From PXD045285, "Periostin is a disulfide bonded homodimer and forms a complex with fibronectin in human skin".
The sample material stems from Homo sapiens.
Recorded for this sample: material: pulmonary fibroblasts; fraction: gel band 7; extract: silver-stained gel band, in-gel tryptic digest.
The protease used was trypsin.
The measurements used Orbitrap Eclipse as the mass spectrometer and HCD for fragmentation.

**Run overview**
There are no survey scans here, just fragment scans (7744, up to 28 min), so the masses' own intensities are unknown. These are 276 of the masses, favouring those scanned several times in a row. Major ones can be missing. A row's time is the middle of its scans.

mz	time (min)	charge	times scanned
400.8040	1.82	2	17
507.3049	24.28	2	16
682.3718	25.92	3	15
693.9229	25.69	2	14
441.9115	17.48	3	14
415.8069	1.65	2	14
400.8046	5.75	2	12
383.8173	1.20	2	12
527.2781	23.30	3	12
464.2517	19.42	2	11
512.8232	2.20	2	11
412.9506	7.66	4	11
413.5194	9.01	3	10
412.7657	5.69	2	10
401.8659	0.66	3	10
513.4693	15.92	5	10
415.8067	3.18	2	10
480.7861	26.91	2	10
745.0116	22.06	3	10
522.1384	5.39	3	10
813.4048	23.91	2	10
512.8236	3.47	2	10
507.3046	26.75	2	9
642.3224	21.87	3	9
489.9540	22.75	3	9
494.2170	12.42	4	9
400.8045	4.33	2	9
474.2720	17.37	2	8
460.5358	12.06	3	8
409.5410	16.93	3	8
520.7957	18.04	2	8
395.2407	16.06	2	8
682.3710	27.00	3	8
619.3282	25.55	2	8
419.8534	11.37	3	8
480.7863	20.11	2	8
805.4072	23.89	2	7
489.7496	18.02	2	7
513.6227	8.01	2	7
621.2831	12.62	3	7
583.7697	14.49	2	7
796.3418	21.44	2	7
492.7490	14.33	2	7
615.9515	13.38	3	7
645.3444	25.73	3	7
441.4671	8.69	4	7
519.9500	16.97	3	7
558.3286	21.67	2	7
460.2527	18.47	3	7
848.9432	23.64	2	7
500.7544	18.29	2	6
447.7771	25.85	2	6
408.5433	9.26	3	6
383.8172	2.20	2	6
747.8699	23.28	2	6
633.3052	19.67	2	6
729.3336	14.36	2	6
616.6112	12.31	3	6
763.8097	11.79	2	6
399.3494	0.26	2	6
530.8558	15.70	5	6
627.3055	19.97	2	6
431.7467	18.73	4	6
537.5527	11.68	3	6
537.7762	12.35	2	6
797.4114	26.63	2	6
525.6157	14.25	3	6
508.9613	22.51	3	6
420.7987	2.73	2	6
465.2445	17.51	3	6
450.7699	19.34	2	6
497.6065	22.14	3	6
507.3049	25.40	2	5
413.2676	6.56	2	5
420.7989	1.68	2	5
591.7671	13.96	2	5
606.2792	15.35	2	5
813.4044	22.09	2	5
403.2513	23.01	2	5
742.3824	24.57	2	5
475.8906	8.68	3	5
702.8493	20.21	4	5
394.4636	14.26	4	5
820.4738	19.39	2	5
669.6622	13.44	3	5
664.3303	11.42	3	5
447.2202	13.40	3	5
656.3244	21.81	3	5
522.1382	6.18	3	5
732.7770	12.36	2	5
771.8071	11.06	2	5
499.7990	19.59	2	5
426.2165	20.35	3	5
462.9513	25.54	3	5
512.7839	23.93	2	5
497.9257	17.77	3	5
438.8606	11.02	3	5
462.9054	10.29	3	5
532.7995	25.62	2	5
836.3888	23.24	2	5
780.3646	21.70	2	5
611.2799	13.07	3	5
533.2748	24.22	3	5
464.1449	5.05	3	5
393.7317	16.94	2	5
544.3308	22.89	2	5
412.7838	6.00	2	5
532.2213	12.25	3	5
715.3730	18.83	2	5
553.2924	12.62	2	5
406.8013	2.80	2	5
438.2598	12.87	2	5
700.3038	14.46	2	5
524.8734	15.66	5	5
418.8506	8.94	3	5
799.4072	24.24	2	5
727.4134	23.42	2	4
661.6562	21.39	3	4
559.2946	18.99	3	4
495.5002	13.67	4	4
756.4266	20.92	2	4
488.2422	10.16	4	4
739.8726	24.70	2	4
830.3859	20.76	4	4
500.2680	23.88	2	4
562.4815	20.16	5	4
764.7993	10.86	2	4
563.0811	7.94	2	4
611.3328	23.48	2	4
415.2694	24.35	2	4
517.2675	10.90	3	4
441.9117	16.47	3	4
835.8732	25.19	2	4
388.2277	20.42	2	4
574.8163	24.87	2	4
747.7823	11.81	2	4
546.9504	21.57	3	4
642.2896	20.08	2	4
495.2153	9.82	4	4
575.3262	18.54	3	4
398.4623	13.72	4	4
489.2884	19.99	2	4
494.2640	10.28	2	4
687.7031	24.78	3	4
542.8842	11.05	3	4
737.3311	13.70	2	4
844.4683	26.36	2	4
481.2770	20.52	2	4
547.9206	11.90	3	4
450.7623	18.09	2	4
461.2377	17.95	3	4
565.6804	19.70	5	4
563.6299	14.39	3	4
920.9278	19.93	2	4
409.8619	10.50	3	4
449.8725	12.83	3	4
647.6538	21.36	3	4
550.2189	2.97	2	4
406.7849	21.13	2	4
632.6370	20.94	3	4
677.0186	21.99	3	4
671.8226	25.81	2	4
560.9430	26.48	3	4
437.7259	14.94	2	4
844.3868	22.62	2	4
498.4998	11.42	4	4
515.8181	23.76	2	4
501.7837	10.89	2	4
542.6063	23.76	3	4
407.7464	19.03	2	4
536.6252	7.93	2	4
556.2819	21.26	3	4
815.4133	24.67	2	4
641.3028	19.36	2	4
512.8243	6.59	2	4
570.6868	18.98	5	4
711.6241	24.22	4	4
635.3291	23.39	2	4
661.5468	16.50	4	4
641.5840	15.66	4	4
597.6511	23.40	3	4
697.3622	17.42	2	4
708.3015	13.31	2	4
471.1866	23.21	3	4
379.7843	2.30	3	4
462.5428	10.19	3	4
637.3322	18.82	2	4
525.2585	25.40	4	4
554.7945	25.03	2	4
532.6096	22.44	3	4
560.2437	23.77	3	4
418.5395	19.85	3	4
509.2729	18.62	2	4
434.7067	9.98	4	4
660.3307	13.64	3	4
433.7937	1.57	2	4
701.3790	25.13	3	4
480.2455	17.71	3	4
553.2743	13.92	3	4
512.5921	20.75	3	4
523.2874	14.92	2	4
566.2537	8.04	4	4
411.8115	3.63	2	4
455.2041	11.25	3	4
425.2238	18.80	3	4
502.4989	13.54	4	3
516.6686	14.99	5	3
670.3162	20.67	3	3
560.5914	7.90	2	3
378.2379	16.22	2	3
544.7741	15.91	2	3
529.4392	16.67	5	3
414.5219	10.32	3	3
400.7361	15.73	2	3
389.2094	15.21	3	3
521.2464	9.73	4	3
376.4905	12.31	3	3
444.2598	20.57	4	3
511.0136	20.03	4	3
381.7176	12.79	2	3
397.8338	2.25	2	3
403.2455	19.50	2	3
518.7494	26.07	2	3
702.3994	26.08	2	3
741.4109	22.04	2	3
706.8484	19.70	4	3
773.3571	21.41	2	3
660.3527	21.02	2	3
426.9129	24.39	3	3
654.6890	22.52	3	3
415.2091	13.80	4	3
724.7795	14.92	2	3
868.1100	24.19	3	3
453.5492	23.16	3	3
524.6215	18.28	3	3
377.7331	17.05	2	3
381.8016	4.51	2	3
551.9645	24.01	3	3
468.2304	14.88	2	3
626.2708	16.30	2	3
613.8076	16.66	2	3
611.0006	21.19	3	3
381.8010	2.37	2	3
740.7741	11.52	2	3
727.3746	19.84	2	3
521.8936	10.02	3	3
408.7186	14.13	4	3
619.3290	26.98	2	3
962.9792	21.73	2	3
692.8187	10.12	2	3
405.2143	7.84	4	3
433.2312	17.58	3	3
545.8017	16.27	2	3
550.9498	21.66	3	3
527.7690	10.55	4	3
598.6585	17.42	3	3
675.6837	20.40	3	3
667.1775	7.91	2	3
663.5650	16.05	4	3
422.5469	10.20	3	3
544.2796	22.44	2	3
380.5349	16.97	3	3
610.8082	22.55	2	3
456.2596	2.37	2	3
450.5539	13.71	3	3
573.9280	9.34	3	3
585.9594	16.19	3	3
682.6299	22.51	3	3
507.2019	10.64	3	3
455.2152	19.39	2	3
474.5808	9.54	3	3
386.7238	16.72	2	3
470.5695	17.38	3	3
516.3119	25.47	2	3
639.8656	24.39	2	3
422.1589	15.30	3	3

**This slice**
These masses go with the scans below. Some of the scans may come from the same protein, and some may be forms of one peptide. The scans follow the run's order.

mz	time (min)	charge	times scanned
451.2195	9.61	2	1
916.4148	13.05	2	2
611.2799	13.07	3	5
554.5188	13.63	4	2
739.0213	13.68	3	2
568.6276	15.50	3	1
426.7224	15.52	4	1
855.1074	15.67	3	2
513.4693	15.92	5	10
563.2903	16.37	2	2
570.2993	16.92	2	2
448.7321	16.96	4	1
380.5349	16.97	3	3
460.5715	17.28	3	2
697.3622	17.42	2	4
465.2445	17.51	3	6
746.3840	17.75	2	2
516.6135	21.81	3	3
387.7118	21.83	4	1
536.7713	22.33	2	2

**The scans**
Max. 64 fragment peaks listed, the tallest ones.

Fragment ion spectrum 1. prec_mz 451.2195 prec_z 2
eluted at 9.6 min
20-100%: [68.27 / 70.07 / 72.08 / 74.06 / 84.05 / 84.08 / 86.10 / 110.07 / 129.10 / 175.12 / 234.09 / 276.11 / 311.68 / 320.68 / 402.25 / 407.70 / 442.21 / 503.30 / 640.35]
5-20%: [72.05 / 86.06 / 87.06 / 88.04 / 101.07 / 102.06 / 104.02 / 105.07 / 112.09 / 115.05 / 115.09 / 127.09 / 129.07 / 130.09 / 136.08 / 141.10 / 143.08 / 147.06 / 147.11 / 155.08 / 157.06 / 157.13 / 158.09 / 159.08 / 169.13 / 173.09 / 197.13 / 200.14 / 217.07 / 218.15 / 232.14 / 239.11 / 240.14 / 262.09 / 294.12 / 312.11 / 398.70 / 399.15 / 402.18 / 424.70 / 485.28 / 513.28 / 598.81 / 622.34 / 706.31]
Best candidate: SC[Propionamide]HTGLGR (highly likely, 90%)
Protein: Serotransferrin (TF, P02787)
What each peak is:
y1: 175.12
y2: 232.14
y4: 402.25
y5: 503.30
y6: 640.35
y6^2+: 320.68
y7^2+: 407.70
b2: 262.09
b3: 399.15
y1-NH3: 158.09
y5-H2O: 485.28
y6-H2O: 622.34
y6-H2O^2+: 311.68
y7-H2O^2+: 398.70
a2: 234.09
parent-H2O^2+: 442.21
TG internal: 159.08
HT internal: 239.11
C[Propionamide]H internal: 312.11
immonium T: 74.06
immonium L/I: 86.10
immonium H: 110.07
immonium R-NH3: 112.09

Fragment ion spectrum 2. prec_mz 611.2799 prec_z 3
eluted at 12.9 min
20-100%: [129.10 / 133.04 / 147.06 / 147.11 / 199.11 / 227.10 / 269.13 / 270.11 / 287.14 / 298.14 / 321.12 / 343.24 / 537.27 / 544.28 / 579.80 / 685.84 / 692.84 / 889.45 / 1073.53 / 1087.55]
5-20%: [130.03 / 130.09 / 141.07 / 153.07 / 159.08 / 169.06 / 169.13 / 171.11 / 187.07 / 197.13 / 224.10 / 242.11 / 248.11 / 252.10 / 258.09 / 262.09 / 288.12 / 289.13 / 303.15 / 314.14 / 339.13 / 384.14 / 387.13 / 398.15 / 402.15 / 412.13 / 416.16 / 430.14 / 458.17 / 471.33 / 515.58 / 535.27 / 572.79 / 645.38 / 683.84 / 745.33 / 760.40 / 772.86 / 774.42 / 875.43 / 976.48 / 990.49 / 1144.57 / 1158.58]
Best candidate: EGTC[Carbamidomethyl]PEAPTDEC[Propionamide]KPVK (highly likely, 90%)
Protein: Serotransferrin (TF, P02787)
What each peak is:
y1: 147.11
y3: 343.24
y4: 471.33
y5: 645.38
y6: 774.42
y7: 889.45
y8: 990.49
y9: 1087.55
y9^2+: 544.28
y10: 1158.58
y10^2+: 579.80
y12^2+: 692.84
y13^2+: 772.86
y13^3+: 515.58
b2: 187.07
b3: 288.12
y1-H2O: 129.10
y1-NH3: 130.09
y9-H2O^2+: 535.27
y12-H2O^2+: 683.84
b2-H2O: 169.06
b3-H2O: 270.11
b4-H2O: 430.14
a2: 159.08
PEA internal: 298.14
PTD internal: 314.14
C[Carbamidomethyl]PE internal: 387.13
GTC[Carbamidomethyl]P internal: 416.16
C[Carbamidomethyl]PEA internal: 458.17
immonium C(cam): 133.04

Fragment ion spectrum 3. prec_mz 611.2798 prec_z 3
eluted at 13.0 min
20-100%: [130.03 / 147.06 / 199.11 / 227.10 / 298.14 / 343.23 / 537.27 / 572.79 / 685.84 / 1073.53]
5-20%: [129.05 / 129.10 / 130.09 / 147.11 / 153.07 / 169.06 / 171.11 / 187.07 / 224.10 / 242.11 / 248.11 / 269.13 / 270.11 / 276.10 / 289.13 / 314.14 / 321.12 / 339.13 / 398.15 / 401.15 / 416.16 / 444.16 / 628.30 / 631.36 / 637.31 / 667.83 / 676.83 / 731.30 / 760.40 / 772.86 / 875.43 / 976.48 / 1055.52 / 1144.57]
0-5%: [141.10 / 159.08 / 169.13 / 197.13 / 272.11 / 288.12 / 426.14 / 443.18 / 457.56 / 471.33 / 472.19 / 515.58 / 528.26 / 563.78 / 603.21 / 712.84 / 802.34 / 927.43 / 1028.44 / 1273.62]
The same precursor as scan 2 and at about the same time. A modification may sit on another residue here, which would move the fragments between the two sites. Shared peaks include scan 2's b2, b3, y1, y3, y4, y13^2+ and y13^3+.
Best candidate: EGTC[Propionamide]PEAPTDEC[Carbamidomethyl]KPVK (highly likely, 90%)
Protein: Serotransferrin (TF, P02787)
What each peak is:
y1: 147.11
y3: 343.23
y4: 471.33
y5: 631.36
y6: 760.40
y7: 875.43
y8: 976.48
y9: 1073.53
y9^2+: 537.27
y10: 1144.57
y10^2+: 572.79
y11: 1273.62
y11^2+: 637.31
y12^2+: 685.84
y13^2+: 772.86
y13^3+: 515.58
b2: 187.07
b3: 288.12
y1-H2O: 129.10
y1-NH3: 130.09
y9-H2O: 1055.52
y9-H2O^2+: 528.26
y10-H2O^2+: 563.78
y11-H2O^2+: 628.30
y12-H2O^2+: 676.83
b2-H2O: 169.06
b3-H2O: 270.11
b4-H2O: 444.16
a2: 159.08
PV-CO internal: 169.13
PT-CO internal: 171.11
PV internal: 197.13
PT internal: 199.11
PE internal: 227.10
TC[Propionamide]-CO internal: 248.11
C[Propionamide]P internal: 272.11
TC[Propionamide] internal: 276.10
C[Carbamidomethyl]K internal: 289.13
PEA internal: 298.14
PTD internal: 314.14
C[Propionamide]PE internal: 401.15
PTDE internal: 443.18
C[Propionamide]PEA internal: 472.19
PTDEC[Carbamidomethyl] internal: 603.21
PTDEC[Carbamidomethyl]K internal: 731.30

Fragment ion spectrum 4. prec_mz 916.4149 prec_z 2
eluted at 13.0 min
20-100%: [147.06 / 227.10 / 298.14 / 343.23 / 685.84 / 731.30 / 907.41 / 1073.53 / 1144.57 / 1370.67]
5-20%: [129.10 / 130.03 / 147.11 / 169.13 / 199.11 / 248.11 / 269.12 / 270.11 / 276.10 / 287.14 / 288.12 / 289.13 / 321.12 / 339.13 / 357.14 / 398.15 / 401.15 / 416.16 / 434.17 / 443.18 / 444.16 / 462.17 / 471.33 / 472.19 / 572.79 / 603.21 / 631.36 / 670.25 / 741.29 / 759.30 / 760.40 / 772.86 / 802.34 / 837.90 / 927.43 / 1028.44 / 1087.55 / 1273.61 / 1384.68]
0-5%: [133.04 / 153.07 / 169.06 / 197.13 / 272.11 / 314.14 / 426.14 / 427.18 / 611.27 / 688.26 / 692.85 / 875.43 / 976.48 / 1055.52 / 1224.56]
Same neutral mass as scan 3, in a different charge state and at about the same time. The peaks in common include that scan's y7, y8, y9, y10, y10^2+, y11, y12^2+ and y13^2+.
Best candidate: EGTC[Propionamide]PEAPTDEC[Carbamidomethyl]KPVK (highly likely, 90%)
Protein: Serotransferrin (TF, P02787)
What each peak is:
y1: 147.11
y3: 343.23
y4: 471.33
y5: 631.36
y6: 760.40
y7: 875.43
y8: 976.48
y9: 1073.53
y10: 1144.57
y10^2+: 572.79
y11: 1273.61
y12: 1370.67
y12^2+: 685.84
y13^2+: 772.86
b3: 288.12
b4: 462.17
b6: 688.26
b7: 759.30
y1-H2O: 129.10
y9-H2O: 1055.52
b2-H2O: 169.06
b3-H2O: 270.11
b4-H2O: 444.16
b6-H2O: 670.25
b7-H2O: 741.29
a4: 434.17
a7: 731.30
parent-H2O^2+: 907.41
PV-CO internal: 169.13
PV internal: 197.13
PT internal: 199.11
PE internal: 227.10
TC[Propionamide]-CO internal: 248.11
C[Propionamide]P internal: 272.11
TC[Propionamide] internal: 276.10
C[Carbamidomethyl]K internal: 289.13
PEA internal: 298.14
PTD internal: 314.14
C[Propionamide]PE internal: 401.15
PTDE internal: 443.18
C[Propionamide]PEA internal: 472.19
PTDEC[Carbamidomethyl] internal: 603.21
PEAPTD internal: 611.27
immonium C(cam): 133.04

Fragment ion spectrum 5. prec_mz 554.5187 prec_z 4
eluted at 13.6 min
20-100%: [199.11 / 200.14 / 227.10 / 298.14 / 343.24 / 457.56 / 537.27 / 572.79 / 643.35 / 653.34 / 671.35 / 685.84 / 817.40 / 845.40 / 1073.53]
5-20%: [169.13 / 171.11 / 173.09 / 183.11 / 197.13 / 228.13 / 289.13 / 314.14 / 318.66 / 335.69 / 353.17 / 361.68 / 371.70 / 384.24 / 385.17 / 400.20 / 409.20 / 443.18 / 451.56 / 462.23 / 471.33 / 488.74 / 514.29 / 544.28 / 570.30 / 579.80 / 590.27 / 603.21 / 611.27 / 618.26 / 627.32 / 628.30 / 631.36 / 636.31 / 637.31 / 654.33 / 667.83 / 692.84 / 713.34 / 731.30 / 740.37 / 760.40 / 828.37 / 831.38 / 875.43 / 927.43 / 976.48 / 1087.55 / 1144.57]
Compared with scan 2, the neutral mass is about 383.23 Da heavier. Recurring here: scan 2's y3 and y4. Shifted by that mass: that scan's b2 to 570.30 (b5 here), b3 to 671.35 (b6 here).
Best candidate: NLREGTC[Propionamide]PEAPTDEC[Carbamidomethyl]KPVK (highly likely, 90%)
Protein: Serotransferrin (TF, P02787)
What each peak is:
y3: 343.24
y4: 471.33
y5: 631.36
y6: 760.40
y7: 875.43
y8: 976.48
y8^2+: 488.74
y9: 1073.53
y9^2+: 537.27
y10: 1144.57
y10^2+: 572.79
y11^2+: 637.31
y12^2+: 685.84
y12^3+: 457.56
b2: 228.13
b3: 384.24
b5: 570.30
b6: 671.35
b7: 845.40
y6-H2O^2+: 371.70
y11-H2O^2+: 628.30
b6-H2O: 653.34
b6-NH3: 654.33
b7-NH3: 828.37
a2: 200.14
a6: 643.35
a7: 817.40
PV-CO internal: 169.13
PT-CO internal: 171.11
PV internal: 197.13
PT internal: 199.11
PE internal: 227.10
C[Carbamidomethyl]K internal: 289.13
PEA internal: 298.14
PTD internal: 314.14
APTD internal: 385.17
PTDE internal: 443.18
PTDEC[Carbamidomethyl] internal: 603.21
PEAPTD internal: 611.27
PTDEC[Carbamidomethyl]K internal: 731.30

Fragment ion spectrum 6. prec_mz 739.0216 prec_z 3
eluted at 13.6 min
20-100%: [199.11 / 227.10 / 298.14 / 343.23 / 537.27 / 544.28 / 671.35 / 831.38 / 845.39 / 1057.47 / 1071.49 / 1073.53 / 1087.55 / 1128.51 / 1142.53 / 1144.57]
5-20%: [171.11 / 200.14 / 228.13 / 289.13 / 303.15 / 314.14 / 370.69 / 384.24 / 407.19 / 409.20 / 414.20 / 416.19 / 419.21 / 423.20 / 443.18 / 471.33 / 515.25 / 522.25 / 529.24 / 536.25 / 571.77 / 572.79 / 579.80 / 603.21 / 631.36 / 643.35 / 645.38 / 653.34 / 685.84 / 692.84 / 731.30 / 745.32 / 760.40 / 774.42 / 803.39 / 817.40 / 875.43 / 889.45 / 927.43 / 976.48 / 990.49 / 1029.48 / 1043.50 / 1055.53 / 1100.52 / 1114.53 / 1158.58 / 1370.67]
The same neutral mass as scan 5, in a different charge state and at about the same time. Shared peaks include that scan's y6, y7, y8, y9, y9^2+, y10, y10^2+ and y12^2+.
Best candidate: NLREGTC[Propionamide]PEAPTDEC[Carbamidomethyl]KPVK (highly likely, 90%)
Protein: Serotransferrin (TF, P02787)
What each peak is:
y3: 343.23
y4: 471.33
y5: 631.36
y6: 760.40
y7: 875.43
y8: 976.48
y9: 1073.53
y9^2+: 537.27
y10: 1144.57
y10^2+: 572.79
y12: 1370.67
y12^2+: 685.84
b2: 228.13
b3: 384.24
b6: 671.35
b7: 845.39
b7^2+: 423.20
b9: 1071.49
b9^2+: 536.25
b10: 1142.53
b10^2+: 571.77
y9-H2O: 1055.53
b6-H2O: 653.34
b7-H2O^2+: 414.20
a2: 200.14
a6: 643.35
a7: 817.40
a9: 1043.50
a10: 1114.53
PT-CO internal: 171.11
PT internal: 199.11
PE internal: 227.10
C[Carbamidomethyl]K internal: 289.13
PEA internal: 298.14
PTD internal: 314.14
PTDE internal: 443.18
PTDEC[Carbamidomethyl] internal: 603.21
PTDEC[Carbamidomethyl]K internal: 731.30

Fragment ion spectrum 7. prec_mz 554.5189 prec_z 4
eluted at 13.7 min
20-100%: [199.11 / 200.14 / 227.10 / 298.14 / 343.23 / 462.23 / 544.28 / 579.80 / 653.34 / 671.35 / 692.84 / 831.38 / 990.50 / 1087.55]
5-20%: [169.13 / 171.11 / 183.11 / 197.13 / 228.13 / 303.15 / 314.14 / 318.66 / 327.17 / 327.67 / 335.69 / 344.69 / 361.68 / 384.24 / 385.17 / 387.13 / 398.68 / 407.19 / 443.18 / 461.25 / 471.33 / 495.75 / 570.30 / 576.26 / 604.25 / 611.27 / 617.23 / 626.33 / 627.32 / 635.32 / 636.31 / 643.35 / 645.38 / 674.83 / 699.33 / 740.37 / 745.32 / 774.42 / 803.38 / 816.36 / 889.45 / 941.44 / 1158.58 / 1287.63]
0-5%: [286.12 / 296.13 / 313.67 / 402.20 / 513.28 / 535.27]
Same precursor as scan 5 and at about the same time. A modification may sit on another residue here, which would move the fragments between the two sites. Shared peaks include that scan's b2, b3, b5, b6, y3 and y4.
Best candidate: NLREGTC[Carbamidomethyl]PEAPTDEC[Propionamide]KPVK (highly likely, 90%)
Protein: Serotransferrin (TF, P02787)
What each peak is:
y3: 343.23
y4: 471.33
y5: 645.38
y6: 774.42
y7: 889.45
y8: 990.50
y8^2+: 495.75
y9: 1087.55
y9^2+: 544.28
y10: 1158.58
y10^2+: 579.80
y11: 1287.63
y12^2+: 692.84
y12^3+: 462.23
b2: 228.13
b3: 384.24
b4: 513.28
b5: 570.30
b6: 671.35
b7: 831.38
y9-H2O^2+: 535.27
y11-H2O^2+: 635.32
b6-H2O: 653.34
b6-H2O^2+: 327.17
b6-NH3^2+: 327.67
b7-H2O^2+: 407.19
a2: 200.14
a6: 643.35
a7: 803.38
PV-CO internal: 169.13
PT-CO internal: 171.11
PV internal: 197.13
PT internal: 199.11
PE internal: 227.10
PTD-H2O internal: 296.13
PEA internal: 298.14
C[Propionamide]K internal: 303.15
PTD internal: 314.14
APTD internal: 385.17
C[Carbamidomethyl]PE internal: 387.13
PTDE internal: 443.18
PEAPTD internal: 611.27
PTDEC[Propionamide] internal: 617.23
PTDEC[Propionamide]K internal: 745.32

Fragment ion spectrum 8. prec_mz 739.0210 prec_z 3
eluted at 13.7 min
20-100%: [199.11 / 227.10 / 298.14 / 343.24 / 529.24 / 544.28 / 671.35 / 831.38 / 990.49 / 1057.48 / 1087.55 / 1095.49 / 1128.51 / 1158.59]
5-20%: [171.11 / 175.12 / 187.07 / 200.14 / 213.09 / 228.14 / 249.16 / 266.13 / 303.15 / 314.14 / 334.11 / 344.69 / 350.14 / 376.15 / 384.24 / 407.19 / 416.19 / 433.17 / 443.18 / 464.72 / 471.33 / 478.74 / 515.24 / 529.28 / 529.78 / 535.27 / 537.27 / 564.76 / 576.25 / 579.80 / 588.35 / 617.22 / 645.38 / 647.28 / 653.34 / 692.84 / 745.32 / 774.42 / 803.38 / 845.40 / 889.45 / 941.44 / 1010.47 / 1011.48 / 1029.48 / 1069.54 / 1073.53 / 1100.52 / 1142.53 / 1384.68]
Same precursor as scan 6 and at about the same time. A modification may sit on another residue here, which would move the fragments between the two sites. Shared peaks include scan 6's b2, b3, b6, y3 and y4.
Best candidate: NLREGTC[Carbamidomethyl]PEAPTDEC[Propionamide]KPVK (highly likely, 90%)
Protein: Serotransferrin (TF, P02787)
What each peak is:
y3: 343.24
y4: 471.33
y5: 645.38
y6: 774.42
y7: 889.45
y8: 990.49
y9: 1087.55
y9^2+: 544.28
y10: 1158.59
y10^2+: 579.80
y12: 1384.68
y12^2+: 692.84
b2: 228.14
b3: 384.24
b6: 671.35
b7: 831.38
b7^2+: 416.19
b8^2+: 464.72
b9: 1057.48
b9^2+: 529.24
b10: 1128.51
b10^2+: 564.76
y9-H2O: 1069.54
y9-H2O^2+: 535.27
b6-H2O: 653.34
b7-H2O^2+: 407.19
a2: 200.14
a7: 803.38
a9: 1029.48
a10: 1100.52
PT-CO internal: 171.11
EG internal: 187.07
PT internal: 199.11
PE internal: 227.10
PEA internal: 298.14
C[Propionamide]K internal: 303.15
PTD internal: 314.14
PTDE internal: 443.18
PTDEC[Propionamide] internal: 617.22
PTDEC[Propionamide]K internal: 745.32

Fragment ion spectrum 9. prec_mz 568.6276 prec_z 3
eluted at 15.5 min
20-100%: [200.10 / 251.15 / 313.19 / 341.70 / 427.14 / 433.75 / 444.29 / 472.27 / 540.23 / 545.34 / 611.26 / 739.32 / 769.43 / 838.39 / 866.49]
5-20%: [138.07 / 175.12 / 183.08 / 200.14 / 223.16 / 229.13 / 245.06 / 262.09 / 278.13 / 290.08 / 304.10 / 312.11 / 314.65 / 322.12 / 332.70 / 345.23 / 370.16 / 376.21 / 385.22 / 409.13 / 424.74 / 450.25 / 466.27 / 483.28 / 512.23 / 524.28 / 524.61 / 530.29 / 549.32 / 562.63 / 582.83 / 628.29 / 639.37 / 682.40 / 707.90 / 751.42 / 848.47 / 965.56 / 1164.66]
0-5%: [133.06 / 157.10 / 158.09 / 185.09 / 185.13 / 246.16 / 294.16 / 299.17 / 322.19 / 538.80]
Best candidate: unknown

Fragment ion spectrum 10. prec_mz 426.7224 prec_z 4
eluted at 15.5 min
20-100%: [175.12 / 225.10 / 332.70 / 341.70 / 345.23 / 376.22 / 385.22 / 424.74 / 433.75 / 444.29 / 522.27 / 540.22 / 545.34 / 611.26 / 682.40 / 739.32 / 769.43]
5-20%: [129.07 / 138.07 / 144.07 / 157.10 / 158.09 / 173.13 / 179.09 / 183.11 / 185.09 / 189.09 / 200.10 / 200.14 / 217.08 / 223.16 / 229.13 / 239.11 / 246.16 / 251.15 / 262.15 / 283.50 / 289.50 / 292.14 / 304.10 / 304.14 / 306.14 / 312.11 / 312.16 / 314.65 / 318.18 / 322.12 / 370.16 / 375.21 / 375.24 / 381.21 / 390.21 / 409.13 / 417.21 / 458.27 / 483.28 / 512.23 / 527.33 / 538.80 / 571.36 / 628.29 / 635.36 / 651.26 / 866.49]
Best candidate: not identified

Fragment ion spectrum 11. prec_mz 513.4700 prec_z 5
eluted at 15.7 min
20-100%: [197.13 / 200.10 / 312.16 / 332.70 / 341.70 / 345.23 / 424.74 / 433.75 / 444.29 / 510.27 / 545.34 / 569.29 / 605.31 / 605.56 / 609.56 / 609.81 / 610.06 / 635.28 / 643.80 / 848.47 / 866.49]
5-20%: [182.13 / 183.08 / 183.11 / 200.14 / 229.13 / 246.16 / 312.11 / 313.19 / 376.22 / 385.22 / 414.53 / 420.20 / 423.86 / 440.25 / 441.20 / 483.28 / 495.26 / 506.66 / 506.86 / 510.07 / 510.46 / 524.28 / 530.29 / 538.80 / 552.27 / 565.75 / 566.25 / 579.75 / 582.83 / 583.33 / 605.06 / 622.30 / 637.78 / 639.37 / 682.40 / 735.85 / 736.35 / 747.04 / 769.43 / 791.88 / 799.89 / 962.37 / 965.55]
Best candidate: KPVDEYKD[Methyl]C[Carbamidomethyl]HLAQVPSHTVVAR (about even, 60%) or KPVDEYK[Methyl]DC[Carbamidomethyl]HLAQVPSHTVVAR (less likely, 30%)
Localization is not certain.
Protein: Serotransferrin (TF, P02787)
What each peak is under the best match:
y2: 246.16
y3: 345.23
y4: 444.29
y5: 545.34
y6: 682.40
y6^2+: 341.70
y7: 769.43
y7^2+: 385.22
y8: 866.49
y8^2+: 433.75
y9: 965.55
y9^2+: 483.28
y11^2+: 582.83
y12^2+: 639.37
y19^3+: 747.04
b4: 440.25
b5: 569.29
b10^2+: 643.80
b13^2+: 799.89
y2-NH3: 229.13
y6-H2O^2+: 332.70
y7-H2O^2+: 376.22
y8-H2O: 848.47
y8-H2O^2+: 424.74
y10-NH3^2+: 538.80
b5-NH3: 552.27
b10-NH3^2+: 635.28
parent-NH3^5+: 510.07
PV internal: 197.13
AQ internal: 200.10
PVD internal: 312.16
LAQ internal: 313.19
PVDE internal: 441.20
parent-NH3^5+ 13C: 510.27
parent-NH3^5+ 13C2: 510.46
y11^2+ 13C: 583.33

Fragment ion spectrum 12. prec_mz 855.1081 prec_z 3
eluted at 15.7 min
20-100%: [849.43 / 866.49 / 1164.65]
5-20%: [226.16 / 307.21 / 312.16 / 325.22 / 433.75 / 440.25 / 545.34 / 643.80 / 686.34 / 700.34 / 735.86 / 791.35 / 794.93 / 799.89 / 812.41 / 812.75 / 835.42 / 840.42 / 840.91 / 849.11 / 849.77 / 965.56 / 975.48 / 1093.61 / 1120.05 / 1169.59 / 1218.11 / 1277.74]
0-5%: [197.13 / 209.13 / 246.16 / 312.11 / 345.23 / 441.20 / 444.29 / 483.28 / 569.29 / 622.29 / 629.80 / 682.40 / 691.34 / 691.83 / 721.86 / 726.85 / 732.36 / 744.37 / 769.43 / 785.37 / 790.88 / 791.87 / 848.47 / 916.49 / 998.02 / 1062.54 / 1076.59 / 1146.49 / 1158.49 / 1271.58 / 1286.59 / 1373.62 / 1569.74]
Best candidate: KPVDEYKDC[Propionamide]HLAQVPSHTVVAR (more likely than not, 75%)
Protein: Serotransferrin (TF, P02787), if the peptide is right
What each peak is:
y2: 246.16
y3: 345.23
y4: 444.29
y5: 545.34
y6: 682.40
y7: 769.43
y8: 866.49
y8^2+: 433.75
y9: 965.56
y9^2+: 483.28
y10: 1093.61
y11: 1164.65
y12: 1277.74
y14^2+: 794.93
y16^2+: 916.49
y17^2+: 998.02
y18^2+: 1062.54
y19^2+: 1120.05
y20^2+: 1169.59
y21^2+: 1218.11
y21^3+: 812.41
b2: 226.16
b3: 325.22
b4: 440.25
b5: 569.29
b6: 732.36
b8: 975.48
b10: 1286.59
b10^2+: 643.80
b11^2+: 700.34
b12^2+: 735.86
b13^2+: 799.89
b14^2+: 849.43
y8-H2O: 848.47
y10-NH3: 1076.59
b2-NH3: 209.13
b3-H2O: 307.21
b11-H2O^2+: 691.34
b11-NH3^2+: 691.83
b12-H2O^2+: 726.85
b13-H2O^2+: 790.88
b14-H2O^2+: 840.42
b14-NH3^2+: 840.91
parent-H2O^3+: 849.11
PV internal: 197.13
C[Propionamide]H internal: 312.11
PVD internal: 312.16
PVDE internal: 441.20
y21^3+ 13C: 812.75

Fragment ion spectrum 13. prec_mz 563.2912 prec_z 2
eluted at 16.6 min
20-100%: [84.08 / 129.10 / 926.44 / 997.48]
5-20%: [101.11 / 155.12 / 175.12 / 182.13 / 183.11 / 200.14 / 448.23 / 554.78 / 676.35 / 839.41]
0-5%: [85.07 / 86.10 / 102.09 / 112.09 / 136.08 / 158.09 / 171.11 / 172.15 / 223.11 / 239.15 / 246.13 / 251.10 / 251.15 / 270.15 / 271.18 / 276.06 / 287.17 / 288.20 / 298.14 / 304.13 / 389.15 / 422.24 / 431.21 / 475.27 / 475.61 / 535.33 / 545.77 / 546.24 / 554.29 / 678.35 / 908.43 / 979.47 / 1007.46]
Best candidate: KASYLDC[Carbamidomethyl]IR (almost certain, 99%)
Protein: Serotransferrin (TF, P02787)
What each peak is:
y1: 175.12
y2: 288.20
y3: 448.23
y5: 676.35
y6: 839.41
y7: 926.44
y8: 997.48
b2: 200.14
b3: 287.17
b6: 678.35
y1-NH3: 158.09
y2-NH3: 271.18
y3-NH3: 431.21
y4-NH3: 546.24
y7-H2O: 908.43
y8-H2O: 979.47
b2-H2O: 182.13
b2-NH3: 183.11
b3-NH3: 270.15
a1: 101.11
a2: 172.15
parent-H2O^2+: 554.29
parent-NH3^2+: 554.78
SY-CO internal: 223.11
SY internal: 251.10
DC[Carbamidomethyl] internal: 276.06
LDC[Carbamidomethyl] internal: 389.15
immonium K-NH3: 84.08
immonium L/I: 86.10
immonium R-NH3: 112.09
immonium Y: 136.08

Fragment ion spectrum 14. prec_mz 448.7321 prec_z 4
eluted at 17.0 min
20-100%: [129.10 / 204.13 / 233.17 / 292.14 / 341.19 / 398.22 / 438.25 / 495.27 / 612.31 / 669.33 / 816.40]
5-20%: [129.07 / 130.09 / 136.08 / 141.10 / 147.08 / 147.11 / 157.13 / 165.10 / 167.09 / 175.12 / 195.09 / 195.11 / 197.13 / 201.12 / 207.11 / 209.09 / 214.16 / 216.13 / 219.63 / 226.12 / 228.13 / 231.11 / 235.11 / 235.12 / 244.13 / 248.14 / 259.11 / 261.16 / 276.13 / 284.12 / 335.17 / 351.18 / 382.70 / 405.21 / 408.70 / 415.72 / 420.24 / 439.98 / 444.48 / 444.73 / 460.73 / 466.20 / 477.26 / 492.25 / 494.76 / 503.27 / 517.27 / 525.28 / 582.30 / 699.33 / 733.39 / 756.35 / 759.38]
Best candidate: unknown

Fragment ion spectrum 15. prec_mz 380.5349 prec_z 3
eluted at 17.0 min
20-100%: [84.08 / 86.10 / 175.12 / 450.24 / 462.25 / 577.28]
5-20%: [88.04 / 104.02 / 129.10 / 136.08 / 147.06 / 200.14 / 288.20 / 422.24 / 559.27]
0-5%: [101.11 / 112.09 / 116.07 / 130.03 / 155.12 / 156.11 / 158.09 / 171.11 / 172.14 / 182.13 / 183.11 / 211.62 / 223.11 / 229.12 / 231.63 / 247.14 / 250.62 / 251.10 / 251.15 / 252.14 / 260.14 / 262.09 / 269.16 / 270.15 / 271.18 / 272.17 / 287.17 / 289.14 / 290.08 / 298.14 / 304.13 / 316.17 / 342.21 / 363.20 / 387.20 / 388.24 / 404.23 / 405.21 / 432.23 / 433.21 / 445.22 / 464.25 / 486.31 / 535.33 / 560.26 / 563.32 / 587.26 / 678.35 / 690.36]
Compared with scan 13, this peptide measures about 14.02 Da heavier. Shared peaks include scan 13's b2, b3, b6, y1 and y2. Shifted by that mass: that scan's y3 to 462.25, y5 to 690.36.
Best candidate: KASYLDC[Propionamide]IR (highly likely, 90%)
Protein: Serotransferrin (TF, P02787)
What each peak is:
y1: 175.12
y2: 288.20
y3: 462.25
y3^2+: 231.63
y4: 577.28
y4^2+: 289.14
y5: 690.36
b2: 200.14
b3: 287.17
b4: 450.24
b5: 563.32
b6: 678.35
y1-NH3: 158.09
y2-NH3: 271.18
y3-NH3: 445.22
y4-H2O: 559.27
b2-H2O: 182.13
b2-NH3: 183.11
b3-H2O: 269.16
b3-NH3: 270.15
b4-H2O: 432.23
b4-NH3: 433.21
a1: 101.11
a2: 172.14
a4: 422.24
a5: 535.33
SY-CO internal: 223.11
LD internal: 229.12
SY internal: 251.10
DC[Propionamide]-CO internal: 262.09
DC[Propionamide] internal: 290.08
immonium K-NH3: 84.08
immonium L/I: 86.10
immonium D: 88.04
immonium R-NH3: 112.09
immonium Y: 136.08

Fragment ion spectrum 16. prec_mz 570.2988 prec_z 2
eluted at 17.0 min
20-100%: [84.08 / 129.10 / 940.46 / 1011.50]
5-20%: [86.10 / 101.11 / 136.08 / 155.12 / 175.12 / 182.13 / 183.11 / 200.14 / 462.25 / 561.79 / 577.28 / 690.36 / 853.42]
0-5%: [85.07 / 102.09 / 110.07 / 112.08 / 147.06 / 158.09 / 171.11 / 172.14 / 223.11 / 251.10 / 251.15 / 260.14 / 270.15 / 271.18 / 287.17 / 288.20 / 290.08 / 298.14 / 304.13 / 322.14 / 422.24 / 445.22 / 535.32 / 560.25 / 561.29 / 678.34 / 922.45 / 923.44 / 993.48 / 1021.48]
Same neutral mass as scan 15, at another charge and at about the same time. Shared peaks include scan 15's b2, b3, b6, y1, y2, y3, y4 and y5.
Best candidate: KASYLDC[Propionamide]IR (highly likely, 90%)
Protein: Serotransferrin (TF, P02787)
What each peak is:
y1: 175.12
y2: 288.20
y3: 462.25
y4: 577.28
y5: 690.36
y6: 853.42
y7: 940.46
y8: 1011.50
b2: 200.14
b3: 287.17
b6: 678.34
y1-NH3: 158.09
y2-NH3: 271.18
y3-NH3: 445.22
y4-NH3: 560.25
y7-H2O: 922.45
y7-NH3: 923.44
y8-H2O: 993.48
b2-H2O: 182.13
b2-NH3: 183.11
b3-NH3: 270.15
a1: 101.11
a2: 172.14
parent-H2O^2+: 561.29
parent-NH3^2+: 561.79
SY-CO internal: 223.11
SY internal: 251.10
DC[Propionamide] internal: 290.08
ASY-H2O internal: 304.13
ASY internal: 322.14
immonium K-NH3: 84.08
immonium L/I: 86.10
immonium Y: 136.08

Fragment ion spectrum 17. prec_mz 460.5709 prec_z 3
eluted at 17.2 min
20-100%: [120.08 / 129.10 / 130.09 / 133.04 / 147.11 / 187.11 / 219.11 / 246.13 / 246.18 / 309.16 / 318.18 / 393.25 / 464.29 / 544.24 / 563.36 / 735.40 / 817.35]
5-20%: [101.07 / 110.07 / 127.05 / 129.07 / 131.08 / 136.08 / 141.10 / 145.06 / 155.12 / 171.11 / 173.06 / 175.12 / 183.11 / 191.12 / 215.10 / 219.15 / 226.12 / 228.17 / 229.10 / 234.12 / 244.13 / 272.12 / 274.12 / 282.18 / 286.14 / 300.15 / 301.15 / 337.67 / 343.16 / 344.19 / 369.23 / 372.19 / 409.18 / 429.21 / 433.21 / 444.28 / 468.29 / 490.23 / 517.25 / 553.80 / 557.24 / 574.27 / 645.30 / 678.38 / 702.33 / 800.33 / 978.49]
Best candidate: C[Carbamidomethyl]LKDGAGDVAFVK (almost certain, 99%)
Protein: Serotransferrin (TF, P02787)
What each peak is:
y1: 147.11
y2: 246.18
y3: 393.25
y4: 464.29
y5: 563.36
y5^2+: 282.18
y6: 678.38
y7: 735.40
y10: 978.49
y11^2+: 553.80
b2: 274.12
b4: 517.25
b5: 574.27
b6: 645.30
b7: 702.33
b8: 817.35
b8^2+: 409.18
y1-H2O: 129.10
y1-NH3: 130.09
y2-H2O: 228.17
b5-NH3: 557.24
b8-NH3: 800.33
a1: 133.04
a2: 246.13
GA-CO internal: 101.07
GA internal: 129.07
DG-CO internal: 145.06
VA internal: 171.11
DG internal: 173.06
DV-CO internal: 187.11
AF-CO internal: 191.12
DV internal: 215.10
AF internal: 219.11
KD internal: 244.13
GDV internal: 272.12
DVA internal: 286.14
KDG internal: 301.15
VAF internal: 318.18
AGDV internal: 343.16
KDGA internal: 372.19
DVAF internal: 433.21
immonium F: 120.08

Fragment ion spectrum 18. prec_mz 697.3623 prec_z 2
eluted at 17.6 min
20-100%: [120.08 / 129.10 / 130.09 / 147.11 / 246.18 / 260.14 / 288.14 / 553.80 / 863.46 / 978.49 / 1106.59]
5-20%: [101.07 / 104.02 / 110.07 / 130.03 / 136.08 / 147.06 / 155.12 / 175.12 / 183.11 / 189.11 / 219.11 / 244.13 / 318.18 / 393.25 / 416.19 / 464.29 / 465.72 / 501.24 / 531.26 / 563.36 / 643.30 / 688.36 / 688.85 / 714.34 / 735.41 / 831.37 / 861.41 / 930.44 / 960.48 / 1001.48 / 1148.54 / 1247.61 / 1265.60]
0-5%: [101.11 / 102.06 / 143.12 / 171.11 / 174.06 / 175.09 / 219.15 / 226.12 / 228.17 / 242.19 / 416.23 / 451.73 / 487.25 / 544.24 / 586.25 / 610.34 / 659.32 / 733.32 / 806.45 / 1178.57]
Relative to scan 17, the neutral mass is about 14.02 Da heavier. Shared peaks include scan 17's y1, y2, y3, y4, y5, y7, y10 and y11^2+. Shifted by that mass, divided by the ion's charge: that scan's b2 to 288.14, b4 to 531.26, b6 to 659.32, b8 to 831.37, b8^2+ to 416.19.
Best candidate: C[Propionamide]LKDGAGDVAFVK (highly likely, 90%)
Protein: Serotransferrin (TF, P02787)
What each peak is:
y1: 147.11
y2: 246.18
y3: 393.25
y4: 464.29
y5: 563.36
y7: 735.41
y8: 806.45
y9: 863.46
y10: 978.49
y11: 1106.59
y11^2+: 553.80
y12^2+: 610.34
b2: 288.14
b3: 416.23
b4: 531.26
b6: 659.32
b8: 831.37
b8^2+: 416.19
b9: 930.44
b9^2+: 465.72
b10: 1001.48
b10^2+: 501.24
b11: 1148.54
b12: 1247.61
y1-H2O: 129.10
y1-NH3: 130.09
y2-H2O: 228.17
y10-H2O: 960.48
a1: 147.06
a2: 260.14
parent-H2O^2+: 688.36
parent-NH3^2+: 688.85
VA-CO internal: 143.12
VA internal: 171.11
AF internal: 219.11
LK internal: 242.19
KD internal: 244.13
VAF internal: 318.18
immonium K: 101.11
immonium F: 120.08

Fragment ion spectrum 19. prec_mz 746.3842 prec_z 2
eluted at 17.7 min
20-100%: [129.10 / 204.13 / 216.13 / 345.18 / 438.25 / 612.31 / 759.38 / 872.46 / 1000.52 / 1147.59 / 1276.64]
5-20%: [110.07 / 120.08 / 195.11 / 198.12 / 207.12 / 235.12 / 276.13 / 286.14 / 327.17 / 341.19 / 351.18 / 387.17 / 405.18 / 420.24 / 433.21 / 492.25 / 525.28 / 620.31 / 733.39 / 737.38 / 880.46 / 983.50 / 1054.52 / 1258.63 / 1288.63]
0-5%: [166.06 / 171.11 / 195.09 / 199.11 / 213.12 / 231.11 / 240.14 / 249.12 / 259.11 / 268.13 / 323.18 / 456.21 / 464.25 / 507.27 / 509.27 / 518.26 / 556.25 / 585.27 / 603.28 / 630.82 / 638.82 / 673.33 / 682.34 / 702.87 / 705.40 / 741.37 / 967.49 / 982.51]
Best candidate: SKEFQLFSSPHGK (almost certain, 99%)
Protein: Serotransferrin (TF, P02787)
What each peak is:
y2: 204.13
y3: 341.19
y4: 438.25
y5: 525.28
y6: 612.31
y7: 759.38
y8: 872.46
y9: 1000.52
y10: 1147.59
y11: 1276.64
y11^2+: 638.82
y12^2+: 702.87
b2: 216.13
b3: 345.18
b4: 492.25
b5: 620.31
b6: 733.39
b7: 880.46
b8: 967.49
b9: 1054.52
b11: 1288.63
b12^2+: 673.33
y1-H2O: 129.10
y3-H2O: 323.18
y4-H2O: 420.24
y5-H2O: 507.27
y7-H2O: 741.37
y9-H2O: 982.51
y9-NH3: 983.50
y11-H2O: 1258.63
b2-H2O: 198.12
b2-NH3: 199.11
b3-H2O: 327.17
b5-NH3: 603.28
a4: 464.25
a6: 705.40
parent-H2O^2+: 737.38
HG internal: 195.09
PH-CO internal: 207.12
PH internal: 235.12
FQ internal: 276.13
EFQ-H2O internal: 387.17
EFQ internal: 405.18
EFQL internal: 518.26
immonium H: 110.07
immonium F: 120.08

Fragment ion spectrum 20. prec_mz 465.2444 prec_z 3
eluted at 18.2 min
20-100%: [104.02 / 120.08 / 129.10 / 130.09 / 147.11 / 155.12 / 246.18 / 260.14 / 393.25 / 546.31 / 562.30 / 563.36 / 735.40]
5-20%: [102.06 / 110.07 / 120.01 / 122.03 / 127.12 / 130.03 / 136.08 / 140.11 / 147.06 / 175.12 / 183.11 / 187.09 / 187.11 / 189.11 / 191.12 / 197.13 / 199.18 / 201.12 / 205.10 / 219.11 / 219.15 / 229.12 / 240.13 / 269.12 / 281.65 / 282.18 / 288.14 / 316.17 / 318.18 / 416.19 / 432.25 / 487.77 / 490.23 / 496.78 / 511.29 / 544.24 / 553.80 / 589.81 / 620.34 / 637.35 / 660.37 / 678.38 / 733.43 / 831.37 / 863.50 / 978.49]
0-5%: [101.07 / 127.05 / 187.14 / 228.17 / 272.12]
Same neutral mass as scan 18, in a different charge state. Recurring here: that scan's b8^2+, y1, y2, y3, y5, y7, y10 and y11^2+.
Best candidate: C[Propionamide]LKDGAGDVAFVK (more likely than not, 75%)
Protein: Serotransferrin (TF, P02787), if the peptide is right
What each peak is:
y1: 147.11
y2: 246.18
y3: 393.25
y3^2+: 197.13
y5: 563.36
y5^2+: 282.18
y6: 678.38
y7: 735.40
y10: 978.49
y11^2+: 553.80
b2: 288.14
b8: 831.37
b8^2+: 416.19
y1-H2O: 129.10
y1-NH3: 130.09
y2-H2O: 228.17
y6-H2O: 660.37
a1: 147.06
a2: 260.14
GDV internal: 272.12
VAF internal: 318.18
immonium F: 120.08

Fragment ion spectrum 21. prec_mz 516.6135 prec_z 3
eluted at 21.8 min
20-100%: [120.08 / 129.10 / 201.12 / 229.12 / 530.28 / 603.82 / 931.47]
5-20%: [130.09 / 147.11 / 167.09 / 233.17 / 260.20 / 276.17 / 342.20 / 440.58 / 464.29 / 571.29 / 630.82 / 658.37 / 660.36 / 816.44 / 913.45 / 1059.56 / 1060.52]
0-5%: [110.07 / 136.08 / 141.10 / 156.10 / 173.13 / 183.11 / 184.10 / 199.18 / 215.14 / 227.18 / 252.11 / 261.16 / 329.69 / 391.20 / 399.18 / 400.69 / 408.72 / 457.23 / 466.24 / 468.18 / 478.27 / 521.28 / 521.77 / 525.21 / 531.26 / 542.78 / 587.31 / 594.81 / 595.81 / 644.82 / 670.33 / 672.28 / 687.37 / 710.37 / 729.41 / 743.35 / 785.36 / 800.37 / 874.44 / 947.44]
Best candidate: DLLFKDSAH[Carbamidomethyl]GFLK (more likely than not, 75%)
Protein: Serotransferrin (TF, P02787), if the peptide is right
What each peak is:
y1: 147.11
y2: 260.20
y4: 464.29
y5: 658.37
y5^2+: 329.69
y6: 729.41
y7: 816.44
y7^2+: 408.72
y8: 931.47
y8^2+: 466.24
y9: 1059.56
y9^2+: 530.28
y10^2+: 603.82
y11^2+: 660.36
y11^3+: 440.58
y12^3+: 478.27
b2: 229.12
b3: 342.20
b9^2+: 542.78
b10^2+: 571.29
b11^2+: 644.82
y1-H2O: 129.10
y1-NH3: 130.09
y8-H2O: 913.45
y8-H2O^2+: 457.23
y9-H2O^2+: 521.28
y9-NH3^2+: 521.77
y10-H2O^2+: 594.81
a2: 201.12
LL-CO internal: 199.18
LL internal: 227.18
LF-CO internal: 233.17
H[Carbamidomethyl]G internal: 252.11
LF internal: 261.16
FK internal: 276.17
FKD internal: 391.20
H[Carbamidomethyl]GF internal: 399.18
DSAH[Carbamidomethyl] internal: 468.18
immonium H: 110.07
immonium F: 120.08

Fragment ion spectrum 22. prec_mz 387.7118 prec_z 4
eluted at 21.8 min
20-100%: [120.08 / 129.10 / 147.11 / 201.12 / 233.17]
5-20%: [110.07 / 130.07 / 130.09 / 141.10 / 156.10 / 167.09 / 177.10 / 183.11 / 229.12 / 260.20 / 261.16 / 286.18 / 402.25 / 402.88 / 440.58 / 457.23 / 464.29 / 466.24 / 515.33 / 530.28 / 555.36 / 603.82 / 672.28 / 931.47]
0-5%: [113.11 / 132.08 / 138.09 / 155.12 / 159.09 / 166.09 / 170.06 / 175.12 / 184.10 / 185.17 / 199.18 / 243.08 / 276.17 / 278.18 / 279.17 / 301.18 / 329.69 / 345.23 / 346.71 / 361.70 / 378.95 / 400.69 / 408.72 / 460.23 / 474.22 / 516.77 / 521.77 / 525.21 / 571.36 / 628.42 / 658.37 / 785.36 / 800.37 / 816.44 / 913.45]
Best candidate: DLLFKDSAH[Carbamidomethyl]GFLK (more likely than not, 75%)
Protein: Serotransferrin (TF, P02787), if the peptide is right
What each peak is:
y1: 147.11
y2: 260.20
y4: 464.29
y5: 658.37
y5^2+: 329.69
y7: 816.44
y7^2+: 408.72
y8: 931.47
y8^2+: 466.24
y9^2+: 530.28
y10^2+: 603.82
y10^3+: 402.88
y11^3+: 440.58
b2: 229.12
y1-H2O: 129.10
y1-NH3: 130.09
y8-H2O: 913.45
y8-H2O^2+: 457.23
y9-NH3^2+: 521.77
a2: 201.12
LF-CO internal: 233.17
LF internal: 261.16
FK internal: 276.17
immonium H: 110.07
immonium F: 120.08

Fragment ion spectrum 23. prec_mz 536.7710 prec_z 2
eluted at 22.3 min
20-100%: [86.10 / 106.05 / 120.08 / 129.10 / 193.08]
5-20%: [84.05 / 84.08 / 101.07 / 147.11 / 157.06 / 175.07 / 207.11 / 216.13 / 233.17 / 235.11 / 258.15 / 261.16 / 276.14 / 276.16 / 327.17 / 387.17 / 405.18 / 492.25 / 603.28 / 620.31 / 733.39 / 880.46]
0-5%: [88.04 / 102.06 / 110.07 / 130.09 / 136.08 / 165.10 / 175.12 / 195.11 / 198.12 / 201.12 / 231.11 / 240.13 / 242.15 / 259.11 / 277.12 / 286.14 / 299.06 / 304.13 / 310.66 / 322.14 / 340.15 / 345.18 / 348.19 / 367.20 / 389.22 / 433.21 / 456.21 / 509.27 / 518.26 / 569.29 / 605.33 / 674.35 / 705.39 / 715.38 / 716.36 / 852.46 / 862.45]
Against scan 19, this peptide measures about 419.23 Da lighter. Shared peaks include scan 19's b2, b3, b4, b5, b6 and b7. Shifted by that mass: scan 19's y5 to 106.05 (y1 here), y6 to 193.08 (y2 here), y7 to 340.15 (y3 here).
Best candidate: SKEFQLFSS (almost certain, 99%)
Protein: Serotransferrin (TF, P02787)
What each peak is:
y1: 106.05
y2: 193.08
y3: 340.15
b2: 216.13
b3: 345.18
b4: 492.25
b5: 620.31
b5^2+: 310.66
b6: 733.39
b6^2+: 367.20
b7: 880.46
y1-H2O: 88.04
y2-H2O: 175.07
y3-H2O: 322.14
b2-H2O: 198.12
b3-H2O: 327.17
b5-NH3: 603.28
b6-H2O: 715.38
b6-NH3: 716.36
b7-H2O: 862.45
a6: 705.39
a7: 852.46
FS-CO internal: 207.11
LF-CO internal: 233.17
FS internal: 235.11
KE-H2O internal: 240.13
QL internal: 242.15
KE internal: 258.15
EF-H2O internal: 259.11
LF internal: 261.16
FQ internal: 276.14
EF internal: 277.12
LFS internal: 348.19
EFQ-H2O internal: 387.17
FQL internal: 389.22
EFQ internal: 405.18
EFQL internal: 518.26
immonium E-H2O: 84.05
immonium K-NH3: 84.08
immonium L/I: 86.10
immonium Q: 101.07
immonium E: 102.06
immonium F: 120.08

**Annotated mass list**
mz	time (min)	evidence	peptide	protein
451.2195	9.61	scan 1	SC[Propionamide]HTGLGR	TF
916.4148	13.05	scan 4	EGTC[Propionamide]PEAPTDEC[Carbamidomethyl]KPVK	TF
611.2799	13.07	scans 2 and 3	EGTC[Propionamide]PEAPTDEC[Carbamidomethyl]KPVK	TF
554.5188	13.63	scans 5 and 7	NLREGTC[Propionamide]PEAPTDEC[Carbamidomethyl]KPVK	TF
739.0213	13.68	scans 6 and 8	NLREGTC[Propionamide]PEAPTDEC[Carbamidomethyl]KPVK	TF
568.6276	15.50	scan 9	unknown	-
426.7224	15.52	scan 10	unknown	-
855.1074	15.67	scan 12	KPVDEYKDC[Propionamide]HLAQVPSHTVVAR (uncertain)	TF, if the peptide is right
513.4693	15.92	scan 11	KPVDEYKD[Methyl]C[Carbamidomethyl]HLAQVPSHTVVAR (site uncertain)	TF
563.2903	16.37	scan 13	KASYLDC[Carbamidomethyl]IR	TF
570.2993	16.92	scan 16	KASYLDC[Propionamide]IR	TF
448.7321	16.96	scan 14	unknown	-
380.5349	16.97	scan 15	KASYLDC[Propionamide]IR	TF
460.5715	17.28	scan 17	C[Carbamidomethyl]LKDGAGDVAFVK	TF
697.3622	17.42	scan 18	C[Propionamide]LKDGAGDVAFVK	TF
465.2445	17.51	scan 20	C[Propionamide]LKDGAGDVAFVK (uncertain)	TF, if the peptide is right
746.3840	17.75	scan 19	SKEFQLFSSPHGK	TF
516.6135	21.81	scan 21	DLLFKDSAH[Carbamidomethyl]GFLK (uncertain)	TF, if the peptide is right
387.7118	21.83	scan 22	DLLFKDSAH[Carbamidomethyl]GFLK (uncertain)	TF, if the peptide is right
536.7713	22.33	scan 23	SKEFQLFSS	TF

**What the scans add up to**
- Scans 1, 2, 3, 4, 5, 6, 7, 8, 11, 13, 15, 16, 17, 18, 19 and 23: 8 peptides of Serotransferrin (TF, P02787). These scans cover residues 61-69, 136-143, 213-225, 252-273, 298-310 and 344-362 of its 698 residues. Scans 12, 20, 21 and 22 may belong here too.